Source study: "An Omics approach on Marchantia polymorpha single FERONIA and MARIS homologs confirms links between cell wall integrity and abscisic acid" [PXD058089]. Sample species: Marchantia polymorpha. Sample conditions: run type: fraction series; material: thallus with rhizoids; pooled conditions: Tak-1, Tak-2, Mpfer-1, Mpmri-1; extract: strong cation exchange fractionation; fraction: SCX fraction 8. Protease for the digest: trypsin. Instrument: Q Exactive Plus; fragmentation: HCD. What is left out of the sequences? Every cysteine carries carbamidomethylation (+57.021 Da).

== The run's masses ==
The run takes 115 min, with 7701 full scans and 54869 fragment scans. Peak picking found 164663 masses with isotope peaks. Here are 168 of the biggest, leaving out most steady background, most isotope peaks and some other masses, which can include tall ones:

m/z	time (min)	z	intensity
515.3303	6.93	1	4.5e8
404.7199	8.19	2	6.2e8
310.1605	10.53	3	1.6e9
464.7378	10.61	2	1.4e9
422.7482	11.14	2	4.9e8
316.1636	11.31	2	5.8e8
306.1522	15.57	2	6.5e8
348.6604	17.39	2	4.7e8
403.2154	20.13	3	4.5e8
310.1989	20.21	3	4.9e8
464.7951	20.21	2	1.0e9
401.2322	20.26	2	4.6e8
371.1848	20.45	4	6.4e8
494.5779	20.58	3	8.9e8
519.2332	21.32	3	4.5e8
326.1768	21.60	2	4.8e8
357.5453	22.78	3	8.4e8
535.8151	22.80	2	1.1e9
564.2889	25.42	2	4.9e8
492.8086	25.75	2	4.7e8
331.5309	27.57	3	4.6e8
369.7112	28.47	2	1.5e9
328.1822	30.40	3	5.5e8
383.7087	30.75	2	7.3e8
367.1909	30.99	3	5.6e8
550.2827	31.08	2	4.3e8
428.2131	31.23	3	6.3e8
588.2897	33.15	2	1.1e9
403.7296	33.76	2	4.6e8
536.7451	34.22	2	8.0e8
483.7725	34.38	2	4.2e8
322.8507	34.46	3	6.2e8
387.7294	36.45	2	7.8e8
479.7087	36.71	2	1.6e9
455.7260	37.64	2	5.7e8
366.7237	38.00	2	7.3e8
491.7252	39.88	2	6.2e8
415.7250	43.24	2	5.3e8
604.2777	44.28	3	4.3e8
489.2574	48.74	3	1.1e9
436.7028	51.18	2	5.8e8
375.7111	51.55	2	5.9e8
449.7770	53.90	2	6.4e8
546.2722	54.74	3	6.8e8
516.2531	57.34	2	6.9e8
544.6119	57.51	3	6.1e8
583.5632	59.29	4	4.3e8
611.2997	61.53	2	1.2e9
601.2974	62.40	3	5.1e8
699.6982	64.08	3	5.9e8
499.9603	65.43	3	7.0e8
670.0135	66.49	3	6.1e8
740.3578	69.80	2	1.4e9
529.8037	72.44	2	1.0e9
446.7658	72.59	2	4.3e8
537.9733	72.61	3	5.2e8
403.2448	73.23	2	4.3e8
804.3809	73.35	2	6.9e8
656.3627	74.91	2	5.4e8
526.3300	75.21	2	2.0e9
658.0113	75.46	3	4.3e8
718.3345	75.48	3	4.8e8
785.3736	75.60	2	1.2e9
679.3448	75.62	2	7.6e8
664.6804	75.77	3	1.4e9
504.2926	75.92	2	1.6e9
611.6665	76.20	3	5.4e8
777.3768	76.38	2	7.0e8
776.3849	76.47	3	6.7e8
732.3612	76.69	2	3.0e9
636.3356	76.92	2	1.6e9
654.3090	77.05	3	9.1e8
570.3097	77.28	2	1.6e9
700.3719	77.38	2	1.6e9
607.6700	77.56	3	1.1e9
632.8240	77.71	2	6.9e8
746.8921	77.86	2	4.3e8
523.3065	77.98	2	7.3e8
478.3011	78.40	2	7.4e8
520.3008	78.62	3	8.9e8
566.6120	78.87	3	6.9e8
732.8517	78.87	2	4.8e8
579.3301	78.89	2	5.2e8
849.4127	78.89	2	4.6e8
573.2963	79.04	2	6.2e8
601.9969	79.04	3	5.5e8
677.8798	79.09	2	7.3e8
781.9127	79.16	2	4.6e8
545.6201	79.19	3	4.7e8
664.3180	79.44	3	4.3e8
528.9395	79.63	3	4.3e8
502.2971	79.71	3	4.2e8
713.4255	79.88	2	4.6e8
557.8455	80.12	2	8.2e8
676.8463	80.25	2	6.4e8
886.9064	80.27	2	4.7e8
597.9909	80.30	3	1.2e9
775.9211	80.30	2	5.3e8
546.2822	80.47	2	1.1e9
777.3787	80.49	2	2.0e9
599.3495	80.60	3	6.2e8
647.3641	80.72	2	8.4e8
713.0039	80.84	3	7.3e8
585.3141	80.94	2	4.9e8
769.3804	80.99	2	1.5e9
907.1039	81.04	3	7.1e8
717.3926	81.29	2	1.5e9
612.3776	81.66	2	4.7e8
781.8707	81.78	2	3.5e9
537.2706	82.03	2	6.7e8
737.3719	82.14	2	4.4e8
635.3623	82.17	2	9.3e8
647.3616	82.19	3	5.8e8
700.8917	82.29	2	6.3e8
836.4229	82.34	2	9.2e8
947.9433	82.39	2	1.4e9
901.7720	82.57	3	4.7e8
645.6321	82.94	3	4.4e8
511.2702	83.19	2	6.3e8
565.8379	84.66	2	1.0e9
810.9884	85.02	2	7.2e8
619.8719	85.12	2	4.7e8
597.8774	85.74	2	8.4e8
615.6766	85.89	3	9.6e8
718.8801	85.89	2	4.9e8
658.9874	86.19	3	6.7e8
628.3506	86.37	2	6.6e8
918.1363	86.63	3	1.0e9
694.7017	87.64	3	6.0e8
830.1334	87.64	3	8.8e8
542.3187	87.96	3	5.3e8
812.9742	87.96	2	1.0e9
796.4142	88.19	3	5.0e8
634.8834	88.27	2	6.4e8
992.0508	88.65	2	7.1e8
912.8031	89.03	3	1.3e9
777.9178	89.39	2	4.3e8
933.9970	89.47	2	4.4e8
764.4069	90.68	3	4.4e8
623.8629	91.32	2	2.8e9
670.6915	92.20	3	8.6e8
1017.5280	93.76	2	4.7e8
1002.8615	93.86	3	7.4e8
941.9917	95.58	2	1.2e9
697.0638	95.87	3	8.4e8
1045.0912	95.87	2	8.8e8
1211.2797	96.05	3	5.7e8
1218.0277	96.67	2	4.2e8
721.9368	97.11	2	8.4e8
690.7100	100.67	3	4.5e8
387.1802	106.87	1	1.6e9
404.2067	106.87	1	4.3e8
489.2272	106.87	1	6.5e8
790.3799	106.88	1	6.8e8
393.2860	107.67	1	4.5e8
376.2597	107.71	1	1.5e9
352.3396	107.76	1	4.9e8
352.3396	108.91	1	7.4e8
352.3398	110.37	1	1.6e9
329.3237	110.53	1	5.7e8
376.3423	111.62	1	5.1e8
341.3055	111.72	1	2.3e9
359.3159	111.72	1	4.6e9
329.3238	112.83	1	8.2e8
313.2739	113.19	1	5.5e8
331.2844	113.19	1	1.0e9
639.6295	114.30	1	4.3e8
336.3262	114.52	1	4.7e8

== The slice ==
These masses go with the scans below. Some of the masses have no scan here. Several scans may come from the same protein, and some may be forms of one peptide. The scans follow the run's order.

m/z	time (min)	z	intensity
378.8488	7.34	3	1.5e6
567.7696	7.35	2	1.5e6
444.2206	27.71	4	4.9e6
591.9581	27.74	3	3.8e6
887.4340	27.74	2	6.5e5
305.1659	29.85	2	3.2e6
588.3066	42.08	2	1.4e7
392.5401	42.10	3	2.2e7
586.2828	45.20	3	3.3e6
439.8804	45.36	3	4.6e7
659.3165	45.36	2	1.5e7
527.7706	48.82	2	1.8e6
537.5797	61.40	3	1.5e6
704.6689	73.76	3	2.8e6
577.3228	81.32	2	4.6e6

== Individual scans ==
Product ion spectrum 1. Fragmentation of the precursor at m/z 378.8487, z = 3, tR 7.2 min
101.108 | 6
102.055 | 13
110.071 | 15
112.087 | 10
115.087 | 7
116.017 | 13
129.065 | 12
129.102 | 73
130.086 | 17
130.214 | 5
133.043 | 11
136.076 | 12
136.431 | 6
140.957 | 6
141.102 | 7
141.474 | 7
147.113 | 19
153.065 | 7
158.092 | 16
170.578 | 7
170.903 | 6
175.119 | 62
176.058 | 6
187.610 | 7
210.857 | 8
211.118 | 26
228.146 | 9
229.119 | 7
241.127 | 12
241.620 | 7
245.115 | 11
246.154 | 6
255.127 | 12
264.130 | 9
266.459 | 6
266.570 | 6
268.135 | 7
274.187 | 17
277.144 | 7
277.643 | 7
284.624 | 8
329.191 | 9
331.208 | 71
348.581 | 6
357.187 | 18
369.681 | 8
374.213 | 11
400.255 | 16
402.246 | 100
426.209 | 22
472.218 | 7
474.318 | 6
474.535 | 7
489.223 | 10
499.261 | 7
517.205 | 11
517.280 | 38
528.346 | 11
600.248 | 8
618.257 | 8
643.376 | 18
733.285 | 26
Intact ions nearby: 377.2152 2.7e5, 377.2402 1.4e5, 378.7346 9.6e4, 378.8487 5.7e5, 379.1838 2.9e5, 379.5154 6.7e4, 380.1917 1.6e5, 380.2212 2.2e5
Match: ARECTDAGVR (99%)
Source protein: Uncharacterized protein (MARPO_0030s0072, A0A2R6X8A0)
Ion assignments:
immonium E: 102.055
immonium R-NH3: 112.087
int. AG: 129.065
immonium C(cam): 133.043
y1-NH3: 158.092
y1: 175.119
b2-NH3: 211.118
b2: 228.146
y2: 274.187
a3: 329.191
y3: 331.208
b3: 357.187
y4: 402.246
y5-H2O: 499.261
y5: 517.280
b5-H2O: 600.248
b5: 618.257
b6: 733.285

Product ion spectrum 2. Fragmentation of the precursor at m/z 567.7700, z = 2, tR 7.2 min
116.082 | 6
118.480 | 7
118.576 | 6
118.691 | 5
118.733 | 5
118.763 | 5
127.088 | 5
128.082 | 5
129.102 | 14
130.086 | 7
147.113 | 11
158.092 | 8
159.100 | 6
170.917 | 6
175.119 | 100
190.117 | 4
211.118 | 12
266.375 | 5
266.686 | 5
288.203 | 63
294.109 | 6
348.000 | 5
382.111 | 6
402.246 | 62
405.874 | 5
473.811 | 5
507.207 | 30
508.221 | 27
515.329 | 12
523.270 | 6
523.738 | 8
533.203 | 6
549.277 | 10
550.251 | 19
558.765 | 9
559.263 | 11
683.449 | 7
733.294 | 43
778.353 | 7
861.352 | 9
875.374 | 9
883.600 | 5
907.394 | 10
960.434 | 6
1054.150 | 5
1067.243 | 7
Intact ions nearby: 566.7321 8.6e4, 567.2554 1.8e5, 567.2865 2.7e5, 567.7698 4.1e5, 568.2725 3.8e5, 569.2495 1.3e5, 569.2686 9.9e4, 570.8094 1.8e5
The same neutral mass as scan 1, at another charge and at about the same time. The peaks in common include scan 1's b6, y1 and y4.
Match: ARECTDAGVR (99%)
Source protein: Uncharacterized protein (MARPO_0030s0072, A0A2R6X8A0)
Ion assignments:
y1-NH3: 158.092
y1: 175.119
b2-NH3: 211.118
y4: 402.246
y9-NH3²⁺: 523.738
precursor-H2O²⁺: 558.765
precursor-H2O²⁺ iso1: 559.263
b6: 733.294
y7: 778.353
b8: 861.352
y8: 907.394

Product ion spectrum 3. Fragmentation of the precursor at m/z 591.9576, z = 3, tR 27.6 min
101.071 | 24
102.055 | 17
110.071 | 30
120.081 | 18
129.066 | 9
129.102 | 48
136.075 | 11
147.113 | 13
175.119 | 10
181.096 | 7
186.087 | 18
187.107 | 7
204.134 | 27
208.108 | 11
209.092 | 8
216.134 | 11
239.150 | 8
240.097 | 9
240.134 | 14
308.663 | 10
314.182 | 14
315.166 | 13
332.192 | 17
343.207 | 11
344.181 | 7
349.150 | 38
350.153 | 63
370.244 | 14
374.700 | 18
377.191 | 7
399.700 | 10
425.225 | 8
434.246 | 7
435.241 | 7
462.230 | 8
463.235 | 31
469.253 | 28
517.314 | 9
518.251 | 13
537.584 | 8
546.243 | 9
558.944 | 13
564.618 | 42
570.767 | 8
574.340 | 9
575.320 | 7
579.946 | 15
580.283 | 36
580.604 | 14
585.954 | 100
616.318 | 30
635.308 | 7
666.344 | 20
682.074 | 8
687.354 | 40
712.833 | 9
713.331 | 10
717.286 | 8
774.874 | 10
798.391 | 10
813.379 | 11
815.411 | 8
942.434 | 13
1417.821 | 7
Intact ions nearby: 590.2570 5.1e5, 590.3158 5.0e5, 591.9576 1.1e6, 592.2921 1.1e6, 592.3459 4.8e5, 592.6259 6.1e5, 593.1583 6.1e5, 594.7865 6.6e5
Match: QPSKLEM[+15.9949]EQAFHQGK (99%)
Source protein: NAD(P)H dehydrogenase (quinone) (AXG93_4085s1300, A0A176WHV2)
Ion assignments:
a1: 101.071
immonium E: 102.055
immonium H: 110.071
immonium F: 120.081
y1-H2O: 129.102
y1: 147.113
int. QG: 186.087
y2-NH3: 187.107
y2: 204.134
b2-H2O: 208.108
b2-NH3: 209.092
int. SK: 216.134
y5²⁺: 308.663
y3-H2O: 314.182
y3-NH3: 315.166
y3: 332.192
y6²⁺: 344.181
y7-NH3²⁺: 399.700
y4: 469.253
y9²⁺: 546.243
b10-H2O²⁺: 570.767
precursor-H2O³⁺: 585.954
y5: 616.318
b6-NH3: 666.344
y6: 687.354
b12-H2O²⁺: 712.833
b12-NH3²⁺: 713.331
y13²⁺: 774.874
y7-NH3: 798.391
b7-NH3: 813.379
y7: 815.411

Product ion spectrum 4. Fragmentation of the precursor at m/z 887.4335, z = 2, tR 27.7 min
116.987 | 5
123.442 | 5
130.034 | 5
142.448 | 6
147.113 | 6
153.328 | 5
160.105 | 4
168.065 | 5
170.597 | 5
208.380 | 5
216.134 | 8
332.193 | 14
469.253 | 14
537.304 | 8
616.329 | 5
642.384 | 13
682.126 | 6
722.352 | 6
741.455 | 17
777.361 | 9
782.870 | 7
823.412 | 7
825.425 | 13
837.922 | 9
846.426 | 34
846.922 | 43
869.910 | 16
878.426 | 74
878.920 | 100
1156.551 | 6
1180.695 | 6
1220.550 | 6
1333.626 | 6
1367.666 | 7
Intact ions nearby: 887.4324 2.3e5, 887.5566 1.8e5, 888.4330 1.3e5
Same neutral mass as scan 3, in a different charge state and at about the same time. Shared peaks include scan 3's y1, y3, y4 and y5.
Match: QPSKLEM[+15.9949]EQAFHQGK (99%)
Source protein: NAD(P)H dehydrogenase (quinone) (AXG93_4085s1300, A0A176WHV2)
Ion assignments:
y1: 147.113
int. SK: 216.134
y3: 332.193
y4: 469.253
b5-NH3: 537.304
y5: 616.329
y12-H2O²⁺: 722.352
b13-NH3²⁺: 777.361
y14²⁺: 823.412
precursor-H2O²⁺: 878.426
precursor-NH3²⁺: 878.920
y10-CH4SO: 1156.551
y10: 1220.550
y11: 1333.626

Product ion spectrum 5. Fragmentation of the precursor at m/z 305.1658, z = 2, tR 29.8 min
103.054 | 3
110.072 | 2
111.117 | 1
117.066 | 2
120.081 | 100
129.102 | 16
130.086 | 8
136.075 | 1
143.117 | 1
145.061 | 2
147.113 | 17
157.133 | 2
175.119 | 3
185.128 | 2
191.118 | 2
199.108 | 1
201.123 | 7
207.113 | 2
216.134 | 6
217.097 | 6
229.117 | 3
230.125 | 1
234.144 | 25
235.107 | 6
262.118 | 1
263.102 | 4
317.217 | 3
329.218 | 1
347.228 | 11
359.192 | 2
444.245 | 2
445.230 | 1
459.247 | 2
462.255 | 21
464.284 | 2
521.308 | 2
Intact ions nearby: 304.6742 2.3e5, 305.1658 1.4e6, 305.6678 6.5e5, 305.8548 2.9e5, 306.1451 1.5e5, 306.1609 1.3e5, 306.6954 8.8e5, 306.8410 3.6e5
Match: not identified

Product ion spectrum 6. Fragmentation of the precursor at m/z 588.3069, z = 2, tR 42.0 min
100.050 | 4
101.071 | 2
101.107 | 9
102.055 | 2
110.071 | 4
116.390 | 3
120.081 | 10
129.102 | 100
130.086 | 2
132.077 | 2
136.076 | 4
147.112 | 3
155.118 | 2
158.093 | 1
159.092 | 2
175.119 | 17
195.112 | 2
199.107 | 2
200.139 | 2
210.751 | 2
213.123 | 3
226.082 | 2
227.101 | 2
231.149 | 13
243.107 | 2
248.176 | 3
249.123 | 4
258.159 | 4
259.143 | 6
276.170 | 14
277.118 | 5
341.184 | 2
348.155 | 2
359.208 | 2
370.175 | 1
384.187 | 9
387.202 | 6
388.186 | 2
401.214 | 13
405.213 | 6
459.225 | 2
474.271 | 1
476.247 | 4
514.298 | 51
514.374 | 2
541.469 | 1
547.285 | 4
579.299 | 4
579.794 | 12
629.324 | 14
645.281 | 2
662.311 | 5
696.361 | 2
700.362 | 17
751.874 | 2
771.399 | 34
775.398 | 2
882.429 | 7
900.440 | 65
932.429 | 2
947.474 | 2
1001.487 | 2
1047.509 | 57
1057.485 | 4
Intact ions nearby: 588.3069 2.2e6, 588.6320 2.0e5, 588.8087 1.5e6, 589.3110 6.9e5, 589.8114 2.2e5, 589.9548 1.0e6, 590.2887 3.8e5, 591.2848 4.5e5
Match: KFEAADLPER (99%)
Source protein: Pyruvate kinase (AXG93_3833s1110, A0A176VLF3)
Ion assignments:
a1: 101.107
immonium E: 102.055
immonium F: 120.081
y1-NH3: 158.093
y1: 175.119
int. PE-CO: 199.107
int. PE: 227.101
a2: 248.176
int. FE-CO: 249.123
b2-H2O: 258.159
b2-NH3: 259.143
b2: 276.170
int. FE: 277.118
int. FEA: 348.155
y3-NH3: 384.187
b3-H2O: 387.202
b3-NH3: 388.186
y3: 401.214
b3: 405.213
b4-NH3: 459.225
b4: 476.247
y4: 514.298
b5: 547.285
precursor-H2O²⁺: 579.299
precursor-NH3²⁺: 579.794
y5: 629.324
b6-NH3: 645.281
b6: 662.311
y6: 700.362
y7: 771.399
b7: 775.398
y8-H2O: 882.429
y8: 900.440
b9: 1001.487
y9: 1047.509

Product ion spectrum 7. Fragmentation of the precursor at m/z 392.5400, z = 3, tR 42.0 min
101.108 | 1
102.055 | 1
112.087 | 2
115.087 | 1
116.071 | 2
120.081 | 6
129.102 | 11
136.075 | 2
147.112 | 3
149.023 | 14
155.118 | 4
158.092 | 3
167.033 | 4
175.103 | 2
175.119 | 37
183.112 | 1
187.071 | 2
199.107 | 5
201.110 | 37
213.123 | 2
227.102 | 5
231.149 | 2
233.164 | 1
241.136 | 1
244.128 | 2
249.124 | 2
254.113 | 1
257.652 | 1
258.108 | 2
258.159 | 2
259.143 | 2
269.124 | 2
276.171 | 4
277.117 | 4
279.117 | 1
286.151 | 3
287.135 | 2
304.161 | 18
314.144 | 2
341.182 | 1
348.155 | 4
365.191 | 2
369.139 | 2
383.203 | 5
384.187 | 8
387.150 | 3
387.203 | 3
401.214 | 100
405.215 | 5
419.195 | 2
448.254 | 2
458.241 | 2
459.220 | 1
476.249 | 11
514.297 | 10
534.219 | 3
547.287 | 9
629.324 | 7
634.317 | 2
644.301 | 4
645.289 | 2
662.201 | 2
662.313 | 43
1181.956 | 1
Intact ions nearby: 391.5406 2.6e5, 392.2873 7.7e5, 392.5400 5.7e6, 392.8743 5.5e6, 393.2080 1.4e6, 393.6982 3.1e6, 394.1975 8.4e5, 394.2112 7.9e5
The same neutral mass as scan 6, at another charge and at about the same time. Recurring here: scan 6's b3, b4, b5, b6, y1, y3, y4 and y5.
Match: KFEAADLPER (99%)
Source protein: Pyruvate kinase (AXG93_3833s1110, A0A176VLF3)
Ion assignments:
a1: 101.108
immonium E: 102.055
immonium R-NH3: 112.087
immonium F: 120.081
y1-NH3: 158.092
y1: 175.119
int. AD: 187.071
int. PE-CO: 199.107
y3²⁺: 201.110
int. PE: 227.102
int. FE-CO: 249.124
y4²⁺: 257.652
int. AAD: 258.108
b2-H2O: 258.159
b2-NH3: 259.143
b2: 276.171
int. FE: 277.117
y2-H2O: 286.151
y2-NH3: 287.135
y2: 304.161
int. FEA: 348.155
y3-H2O: 383.203
y3-NH3: 384.187
int. EAAD: 387.150
b3-H2O: 387.203
y3: 401.214
b3: 405.215
int. FEAA: 419.195
a4: 448.254
b4-H2O: 458.241
b4-NH3: 459.220
b4: 476.249
y4: 514.297
b5: 547.287
y5: 629.324
a6: 634.317
b6-H2O: 644.301
b6-NH3: 645.289
b6: 662.313

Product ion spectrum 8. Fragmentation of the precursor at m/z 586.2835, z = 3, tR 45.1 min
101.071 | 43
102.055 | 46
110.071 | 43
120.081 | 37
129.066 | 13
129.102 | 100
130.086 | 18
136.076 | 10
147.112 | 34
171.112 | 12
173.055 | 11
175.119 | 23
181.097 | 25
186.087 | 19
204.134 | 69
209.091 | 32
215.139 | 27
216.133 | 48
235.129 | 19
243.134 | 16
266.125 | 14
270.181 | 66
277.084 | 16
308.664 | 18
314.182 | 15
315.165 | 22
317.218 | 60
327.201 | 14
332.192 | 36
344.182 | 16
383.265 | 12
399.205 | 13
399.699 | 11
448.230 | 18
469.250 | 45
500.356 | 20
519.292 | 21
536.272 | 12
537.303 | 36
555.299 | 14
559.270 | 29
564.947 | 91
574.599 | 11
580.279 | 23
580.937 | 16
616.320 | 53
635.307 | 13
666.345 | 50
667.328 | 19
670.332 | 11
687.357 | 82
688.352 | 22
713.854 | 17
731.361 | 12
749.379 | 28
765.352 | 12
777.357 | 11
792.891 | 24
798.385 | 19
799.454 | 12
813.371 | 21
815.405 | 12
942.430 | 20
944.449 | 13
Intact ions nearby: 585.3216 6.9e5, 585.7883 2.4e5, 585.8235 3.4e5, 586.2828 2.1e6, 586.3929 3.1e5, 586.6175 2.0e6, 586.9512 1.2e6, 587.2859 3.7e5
Compared with scan 3, this peptide measures about 17.02 Da lighter. Shared peaks include scan 3's y1, y2, y3, y4, y5, y5²⁺, y6 and y6²⁺.
Match: [-17.0265]-QPSKLEM[+15.9949]EQAFHQGK (99%)
Source protein: NAD(P)H dehydrogenase (quinone) (AXG93_4085s1300, A0A176WHV2)
Ion assignments:
immonium Q: 101.071
immonium E: 102.055
immonium H: 110.071
immonium F: 120.081
y1-H2O: 129.102
y1-NH3: 130.086
y1: 147.112
a2: 181.097
int. QG: 186.087
y2: 204.134
b2: 209.091
int. LE-CO: 215.139
int. SK: 216.133
y4²⁺: 235.129
int. LE: 243.134
int. HQ: 266.125
int. EM[+15.9949]: 277.084
y5²⁺: 308.664
y3-H2O: 314.182
y3-NH3: 315.165
y3: 332.192
y6²⁺: 344.182
y7-NH3²⁺: 399.699
y4: 469.250
b5-H2O: 519.292
b5: 537.303
precursor-CH4SO³⁺: 564.947
precursor-H2O³⁺: 580.279
y5: 616.320
b6: 666.345
y6-NH3: 670.332
y6: 687.357
y12²⁺: 731.361
b7-CH4SO: 749.379
b13²⁺: 777.357
y7-NH3: 798.385
b7: 813.371
b8: 942.430
y8: 944.449

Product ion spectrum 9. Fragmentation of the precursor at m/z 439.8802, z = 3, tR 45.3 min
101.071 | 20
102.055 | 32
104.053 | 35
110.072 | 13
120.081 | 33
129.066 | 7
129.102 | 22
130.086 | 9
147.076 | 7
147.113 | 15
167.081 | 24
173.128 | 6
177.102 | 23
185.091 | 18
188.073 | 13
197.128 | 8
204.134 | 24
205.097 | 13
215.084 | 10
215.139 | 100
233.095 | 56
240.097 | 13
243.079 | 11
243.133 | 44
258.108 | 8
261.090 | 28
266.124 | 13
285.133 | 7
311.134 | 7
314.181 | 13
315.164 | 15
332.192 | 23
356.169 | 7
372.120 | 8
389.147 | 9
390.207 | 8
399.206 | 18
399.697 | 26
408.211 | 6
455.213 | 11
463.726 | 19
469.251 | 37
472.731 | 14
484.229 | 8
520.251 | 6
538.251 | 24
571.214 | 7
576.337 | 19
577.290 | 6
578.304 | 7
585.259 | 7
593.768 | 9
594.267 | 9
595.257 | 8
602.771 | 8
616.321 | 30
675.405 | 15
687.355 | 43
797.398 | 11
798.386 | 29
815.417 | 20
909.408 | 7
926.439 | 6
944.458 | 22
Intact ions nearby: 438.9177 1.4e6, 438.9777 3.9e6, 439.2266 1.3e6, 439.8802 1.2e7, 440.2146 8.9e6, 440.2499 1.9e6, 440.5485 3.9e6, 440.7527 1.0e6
Relative to scan 3, the neutral mass is about 456.23 Da lighter. Shared peaks include that scan's y1, y2, y3, y4, y5, y6 and y7.
Match: LEMEQAFHQGK (99%)
Source protein: NAD(P)H dehydrogenase (quinone) (AXG93_4085s1300, A0A176WHV2)
Ion assignments:
immonium Q: 101.071
immonium E: 102.055
immonium M: 104.053
immonium H: 110.072
immonium F: 120.081
y1-H2O: 129.102
y1-NH3: 130.086
y1: 147.113
y2: 204.134
a2: 215.139
int. EM-CO: 233.095
int. EQ-H2O: 240.097
int. EM-H2O: 243.079
b2: 243.133
int. EQ: 258.108
int. EM: 261.090
int. HQ: 266.124
int. FH: 285.133
y3-H2O: 314.181
y3-NH3: 315.164
y3: 332.192
int. AFH: 356.169
int. MEQ: 389.147
y7-NH3²⁺: 399.697
y7²⁺: 408.211
y8-H2O²⁺: 463.726
y4: 469.251
y8²⁺: 472.731
int. QAFH: 484.229
y9²⁺: 538.251
y10-H2O²⁺: 593.768
y10-H2O²⁺ iso1: 594.267
y10²⁺: 602.771
y5: 616.321
y6: 687.355
y7-NH3: 798.386
y7: 815.417
y8-H2O: 926.439
y8: 944.458

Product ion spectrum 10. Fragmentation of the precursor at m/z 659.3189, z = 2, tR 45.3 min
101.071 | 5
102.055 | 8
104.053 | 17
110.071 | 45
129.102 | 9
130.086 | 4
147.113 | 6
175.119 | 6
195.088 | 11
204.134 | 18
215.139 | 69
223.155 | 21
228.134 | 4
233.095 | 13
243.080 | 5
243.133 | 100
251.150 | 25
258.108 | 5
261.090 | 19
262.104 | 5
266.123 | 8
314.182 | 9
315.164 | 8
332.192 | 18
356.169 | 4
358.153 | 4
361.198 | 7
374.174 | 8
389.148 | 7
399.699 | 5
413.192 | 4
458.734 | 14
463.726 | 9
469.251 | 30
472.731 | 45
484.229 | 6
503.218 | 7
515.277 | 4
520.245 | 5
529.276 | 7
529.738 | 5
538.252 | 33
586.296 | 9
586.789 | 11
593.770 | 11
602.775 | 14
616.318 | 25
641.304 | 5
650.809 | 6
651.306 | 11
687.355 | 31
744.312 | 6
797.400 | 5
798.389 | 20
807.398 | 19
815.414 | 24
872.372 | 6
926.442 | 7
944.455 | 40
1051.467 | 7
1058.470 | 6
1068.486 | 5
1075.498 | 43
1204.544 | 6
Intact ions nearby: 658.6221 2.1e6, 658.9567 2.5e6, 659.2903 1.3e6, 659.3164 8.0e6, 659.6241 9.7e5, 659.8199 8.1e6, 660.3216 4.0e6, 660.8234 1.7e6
Same neutral mass as scan 9, in a different charge state and at about the same time. Shared peaks include scan 9's y4, y5, y6, y7, y8, y8²⁺, y9²⁺ and y10²⁺.
Match: LEMEQAFHQGK (99%)
Source protein: NAD(P)H dehydrogenase (quinone) (AXG93_4085s1300, A0A176WHV2)
Ion assignments:
immonium Q: 101.071
immonium E: 102.055
immonium M: 104.053
immonium H: 110.071
y1-H2O: 129.102
y1-NH3: 130.086
y1: 147.113
y2: 204.134
a2: 215.139
int. EM-CO: 233.095
int. EM-H2O: 243.080
b2: 243.133
int. EQ: 258.108
int. EM: 261.090
int. HQ: 266.123
y3-H2O: 314.182
y3-NH3: 315.164
y3: 332.192
int. AFH: 356.169
b3: 374.174
int. MEQ: 389.148
y7-NH3²⁺: 399.699
int. FHQ: 413.192
y8-H2O²⁺: 463.726
y4: 469.251
y8²⁺: 472.731
int. QAFH: 484.229
b4: 503.218
y9-NH3²⁺: 529.738
y9²⁺: 538.252
y10-H2O²⁺: 593.770
y10²⁺: 602.775
y5: 616.318
y6: 687.355
y7-NH3: 798.389
y7: 815.414
y8-H2O: 926.442
y8: 944.455
y9-NH3: 1058.470
y9: 1075.498
y10: 1204.544

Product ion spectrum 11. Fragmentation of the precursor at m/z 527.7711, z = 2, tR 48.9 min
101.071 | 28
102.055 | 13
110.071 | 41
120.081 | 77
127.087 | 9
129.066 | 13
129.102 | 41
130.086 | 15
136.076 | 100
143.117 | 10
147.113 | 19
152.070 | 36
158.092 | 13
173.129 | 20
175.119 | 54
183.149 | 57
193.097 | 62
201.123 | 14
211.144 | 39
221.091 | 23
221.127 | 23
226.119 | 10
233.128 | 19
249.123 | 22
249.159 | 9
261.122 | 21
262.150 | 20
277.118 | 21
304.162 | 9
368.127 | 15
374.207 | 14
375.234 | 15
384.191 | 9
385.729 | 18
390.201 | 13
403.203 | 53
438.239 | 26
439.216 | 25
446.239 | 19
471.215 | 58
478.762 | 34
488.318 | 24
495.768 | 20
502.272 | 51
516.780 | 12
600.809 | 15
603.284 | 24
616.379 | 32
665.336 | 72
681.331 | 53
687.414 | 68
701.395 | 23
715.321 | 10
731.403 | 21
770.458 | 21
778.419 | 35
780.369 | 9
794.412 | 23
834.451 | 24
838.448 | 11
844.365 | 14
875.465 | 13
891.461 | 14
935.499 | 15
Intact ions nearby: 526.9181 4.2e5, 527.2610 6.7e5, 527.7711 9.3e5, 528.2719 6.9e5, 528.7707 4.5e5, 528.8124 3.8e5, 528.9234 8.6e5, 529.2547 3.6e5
Match: GYM[+15.9949]AQLLSR (99%)
Source protein: Pyruvate kinase (AXG93_3833s1110, A0A176VLF3)
Ion assignments:
immonium Q: 101.071
immonium Y: 136.076
y1-NH3: 158.092
y1: 175.119
a2: 193.097
b2: 221.091
y2: 262.150
b3: 368.127
y3: 375.234
y4: 488.318
precursor-CH4SO²⁺: 495.768
y5: 616.379
y6: 687.414
y7: 834.451

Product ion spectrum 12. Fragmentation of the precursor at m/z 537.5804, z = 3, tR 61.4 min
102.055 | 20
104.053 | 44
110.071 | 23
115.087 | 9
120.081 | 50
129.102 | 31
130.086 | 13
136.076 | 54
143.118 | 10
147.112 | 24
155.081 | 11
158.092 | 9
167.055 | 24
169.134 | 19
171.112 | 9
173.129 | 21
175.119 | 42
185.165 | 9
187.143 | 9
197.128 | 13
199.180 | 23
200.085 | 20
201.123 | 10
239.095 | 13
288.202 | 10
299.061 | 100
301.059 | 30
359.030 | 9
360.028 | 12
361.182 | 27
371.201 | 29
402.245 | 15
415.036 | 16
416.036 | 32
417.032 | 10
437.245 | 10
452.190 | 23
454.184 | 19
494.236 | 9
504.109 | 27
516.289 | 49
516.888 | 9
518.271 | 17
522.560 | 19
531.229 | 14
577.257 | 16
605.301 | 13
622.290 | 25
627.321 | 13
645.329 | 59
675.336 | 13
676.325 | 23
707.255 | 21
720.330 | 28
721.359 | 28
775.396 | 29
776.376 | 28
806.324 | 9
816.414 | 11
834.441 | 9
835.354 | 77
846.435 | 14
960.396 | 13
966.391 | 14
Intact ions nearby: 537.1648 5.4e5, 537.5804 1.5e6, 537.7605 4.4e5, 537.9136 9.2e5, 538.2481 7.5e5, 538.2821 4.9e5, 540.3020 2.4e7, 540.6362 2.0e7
Match: RVDFSDDMENNLR (99%)
Source protein: Pyruvate kinase (AXG93_3833s1110, A0A176VLF3)
Ion assignments:
immonium E: 102.055
immonium M: 104.053
b2-NH3²⁺: 120.081
y1-NH3: 158.092
y1: 175.119
y2: 288.202
b3: 371.201
y3: 402.245
y4: 516.289
b4: 518.271
b5: 605.301
y5-H2O: 627.321
y5: 645.329
b6: 720.330
y6: 776.376
b7: 835.354
b8: 966.391

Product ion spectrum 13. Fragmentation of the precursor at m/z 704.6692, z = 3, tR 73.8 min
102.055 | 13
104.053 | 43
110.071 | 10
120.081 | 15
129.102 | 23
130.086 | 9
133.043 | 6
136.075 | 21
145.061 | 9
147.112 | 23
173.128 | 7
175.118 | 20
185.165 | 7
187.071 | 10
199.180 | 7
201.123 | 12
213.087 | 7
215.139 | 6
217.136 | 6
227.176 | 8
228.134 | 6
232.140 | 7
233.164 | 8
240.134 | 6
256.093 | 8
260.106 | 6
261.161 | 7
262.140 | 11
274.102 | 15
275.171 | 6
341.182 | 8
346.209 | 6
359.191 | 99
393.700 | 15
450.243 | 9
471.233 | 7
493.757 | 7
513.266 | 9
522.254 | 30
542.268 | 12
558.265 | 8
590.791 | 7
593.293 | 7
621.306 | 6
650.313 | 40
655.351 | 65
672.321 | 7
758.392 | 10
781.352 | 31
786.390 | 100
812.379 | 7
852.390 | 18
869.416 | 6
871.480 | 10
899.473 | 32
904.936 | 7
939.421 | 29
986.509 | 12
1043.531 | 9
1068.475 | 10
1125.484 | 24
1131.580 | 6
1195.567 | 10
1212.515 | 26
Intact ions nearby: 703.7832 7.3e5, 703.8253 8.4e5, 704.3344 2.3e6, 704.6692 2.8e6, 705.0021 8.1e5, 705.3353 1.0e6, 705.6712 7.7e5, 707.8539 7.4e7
Match: QRADALMLSGESAMGAYPDK isolated at M+1 (98%)
Source protein: Pyruvate kinase (AXG93_3833s1110, A0A176VLF3)
Ion assignments:
immonium E: 102.055
immonium M: 104.053
y1-H2O: 129.102
y1-NH3: 130.086
immonium Y: 136.075
int. SG: 145.061
y1: 147.112
int. LS-CO: 173.128
int. AD: 187.071
int. LS: 201.123
int. PD: 213.087
int. SGE-H2O: 256.093
int. AMG: 260.106
y2: 262.140
int. SGE: 274.102
y3-H2O: 341.182
y3: 359.191
b7²⁺: 393.700
b8²⁺: 450.243
b4: 471.233
b9²⁺: 493.757
b10-H2O²⁺: 513.266
y4: 522.254
b5: 542.268
y5: 593.293
b12-H2O²⁺: 621.306
y6: 650.313
b6: 655.351
a7: 758.392
y7: 781.352
b7: 786.390
y16-NH3²⁺: 812.379
y8: 852.390
a8: 871.480
b8: 899.473
y9: 939.421
b9: 986.509
b10: 1043.531
y11: 1125.484
y12: 1212.515

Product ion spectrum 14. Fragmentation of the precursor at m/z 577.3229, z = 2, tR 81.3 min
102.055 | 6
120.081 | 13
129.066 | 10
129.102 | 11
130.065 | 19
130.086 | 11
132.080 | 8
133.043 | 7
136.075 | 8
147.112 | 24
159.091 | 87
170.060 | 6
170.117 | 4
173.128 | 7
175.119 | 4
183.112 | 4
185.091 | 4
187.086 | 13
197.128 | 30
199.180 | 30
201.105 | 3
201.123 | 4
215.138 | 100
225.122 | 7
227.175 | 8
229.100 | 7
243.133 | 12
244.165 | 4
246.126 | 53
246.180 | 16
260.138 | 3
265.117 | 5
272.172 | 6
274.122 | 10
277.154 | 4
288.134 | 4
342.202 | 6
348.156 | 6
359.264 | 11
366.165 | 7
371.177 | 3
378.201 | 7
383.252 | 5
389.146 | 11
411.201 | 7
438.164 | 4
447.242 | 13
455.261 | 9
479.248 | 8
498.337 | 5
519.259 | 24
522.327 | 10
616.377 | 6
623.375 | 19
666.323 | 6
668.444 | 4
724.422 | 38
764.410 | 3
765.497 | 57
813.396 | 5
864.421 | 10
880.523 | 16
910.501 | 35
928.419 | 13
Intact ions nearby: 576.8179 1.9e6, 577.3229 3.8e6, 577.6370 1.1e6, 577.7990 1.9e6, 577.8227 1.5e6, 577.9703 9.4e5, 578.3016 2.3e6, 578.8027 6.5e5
Match: CIDPGLLLPR (90%)
Source protein: Pyruvate kinase (AXG93_3833s1110, A0A176VLF3)
Ion assignments:
a1: 133.043
y1: 175.119
a2: 246.126
y2: 272.172
b2: 274.122
y7²⁺: 383.252
b3: 389.146
y4: 498.337
y6: 668.444
y7: 765.497
y8: 880.523
Looks chimeric with: EIWTTYLVK (2+), giving y1 147.112, b2 243.133, y2 246.180, y3 359.264, y4 522.327, y5 623.375, y6 724.422, y7 910.501

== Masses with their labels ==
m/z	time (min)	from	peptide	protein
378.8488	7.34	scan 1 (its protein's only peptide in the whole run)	ARECTDAGVR	Uncharacterized protein (A0A2R6X8A0) (rests on one peptide)
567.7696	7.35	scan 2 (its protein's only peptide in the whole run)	ARECTDAGVR	Uncharacterized protein (A0A2R6X8A0) (rests on one peptide)
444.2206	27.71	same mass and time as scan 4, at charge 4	QPSKLEM[+15.9949]EQAFHQGK	NAD(P)H dehydrogenase (quinone) (A0A176WHV2)
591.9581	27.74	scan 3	QPSKLEM[+15.9949]EQAFHQGK	NAD(P)H dehydrogenase (quinone) (A0A176WHV2)
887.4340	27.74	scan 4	QPSKLEM[+15.9949]EQAFHQGK	NAD(P)H dehydrogenase (quinone) (A0A176WHV2)
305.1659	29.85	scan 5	unknown	-
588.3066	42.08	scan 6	KFEAADLPER	Pyruvate kinase (A0A176VLF3)
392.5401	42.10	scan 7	KFEAADLPER	Pyruvate kinase (A0A176VLF3)
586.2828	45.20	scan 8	[-17.0265]-QPSKLEM[+15.9949]EQAFHQGK	NAD(P)H dehydrogenase (quinone) (A0A176WHV2)
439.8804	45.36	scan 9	LEMEQAFHQGK	NAD(P)H dehydrogenase (quinone) (A0A176WHV2)
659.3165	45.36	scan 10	LEMEQAFHQGK	NAD(P)H dehydrogenase (quinone) (A0A176WHV2)
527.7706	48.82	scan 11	GYM[+15.9949]AQLLSR	Pyruvate kinase (A0A176VLF3)
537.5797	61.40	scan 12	RVDFSDDMENNLR	Pyruvate kinase (A0A176VLF3)
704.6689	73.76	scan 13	QRADALMLSGESAMGAYPDK isolated at M+1	Pyruvate kinase (A0A176VLF3)
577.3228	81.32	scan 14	CIDPGLLLPR	Pyruvate kinase (A0A176VLF3)

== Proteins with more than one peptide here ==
- Scans 3, 4, 8, 9 and 10: 2 peptides of NAD(P)H dehydrogenase (quinone) (AXG93_4085s1300, A0A176WHV2). These scans cover residues 176-190 of its 204 residues.
- Scans 6, 7, 11, 12, 13 and 14: 5 peptides of Pyruvate kinase (AXG93_3833s1110, A0A176VLF3). These scans cover residues 236-245, 287-296, 453-472, 537-545 and 575-587 of its 629 residues.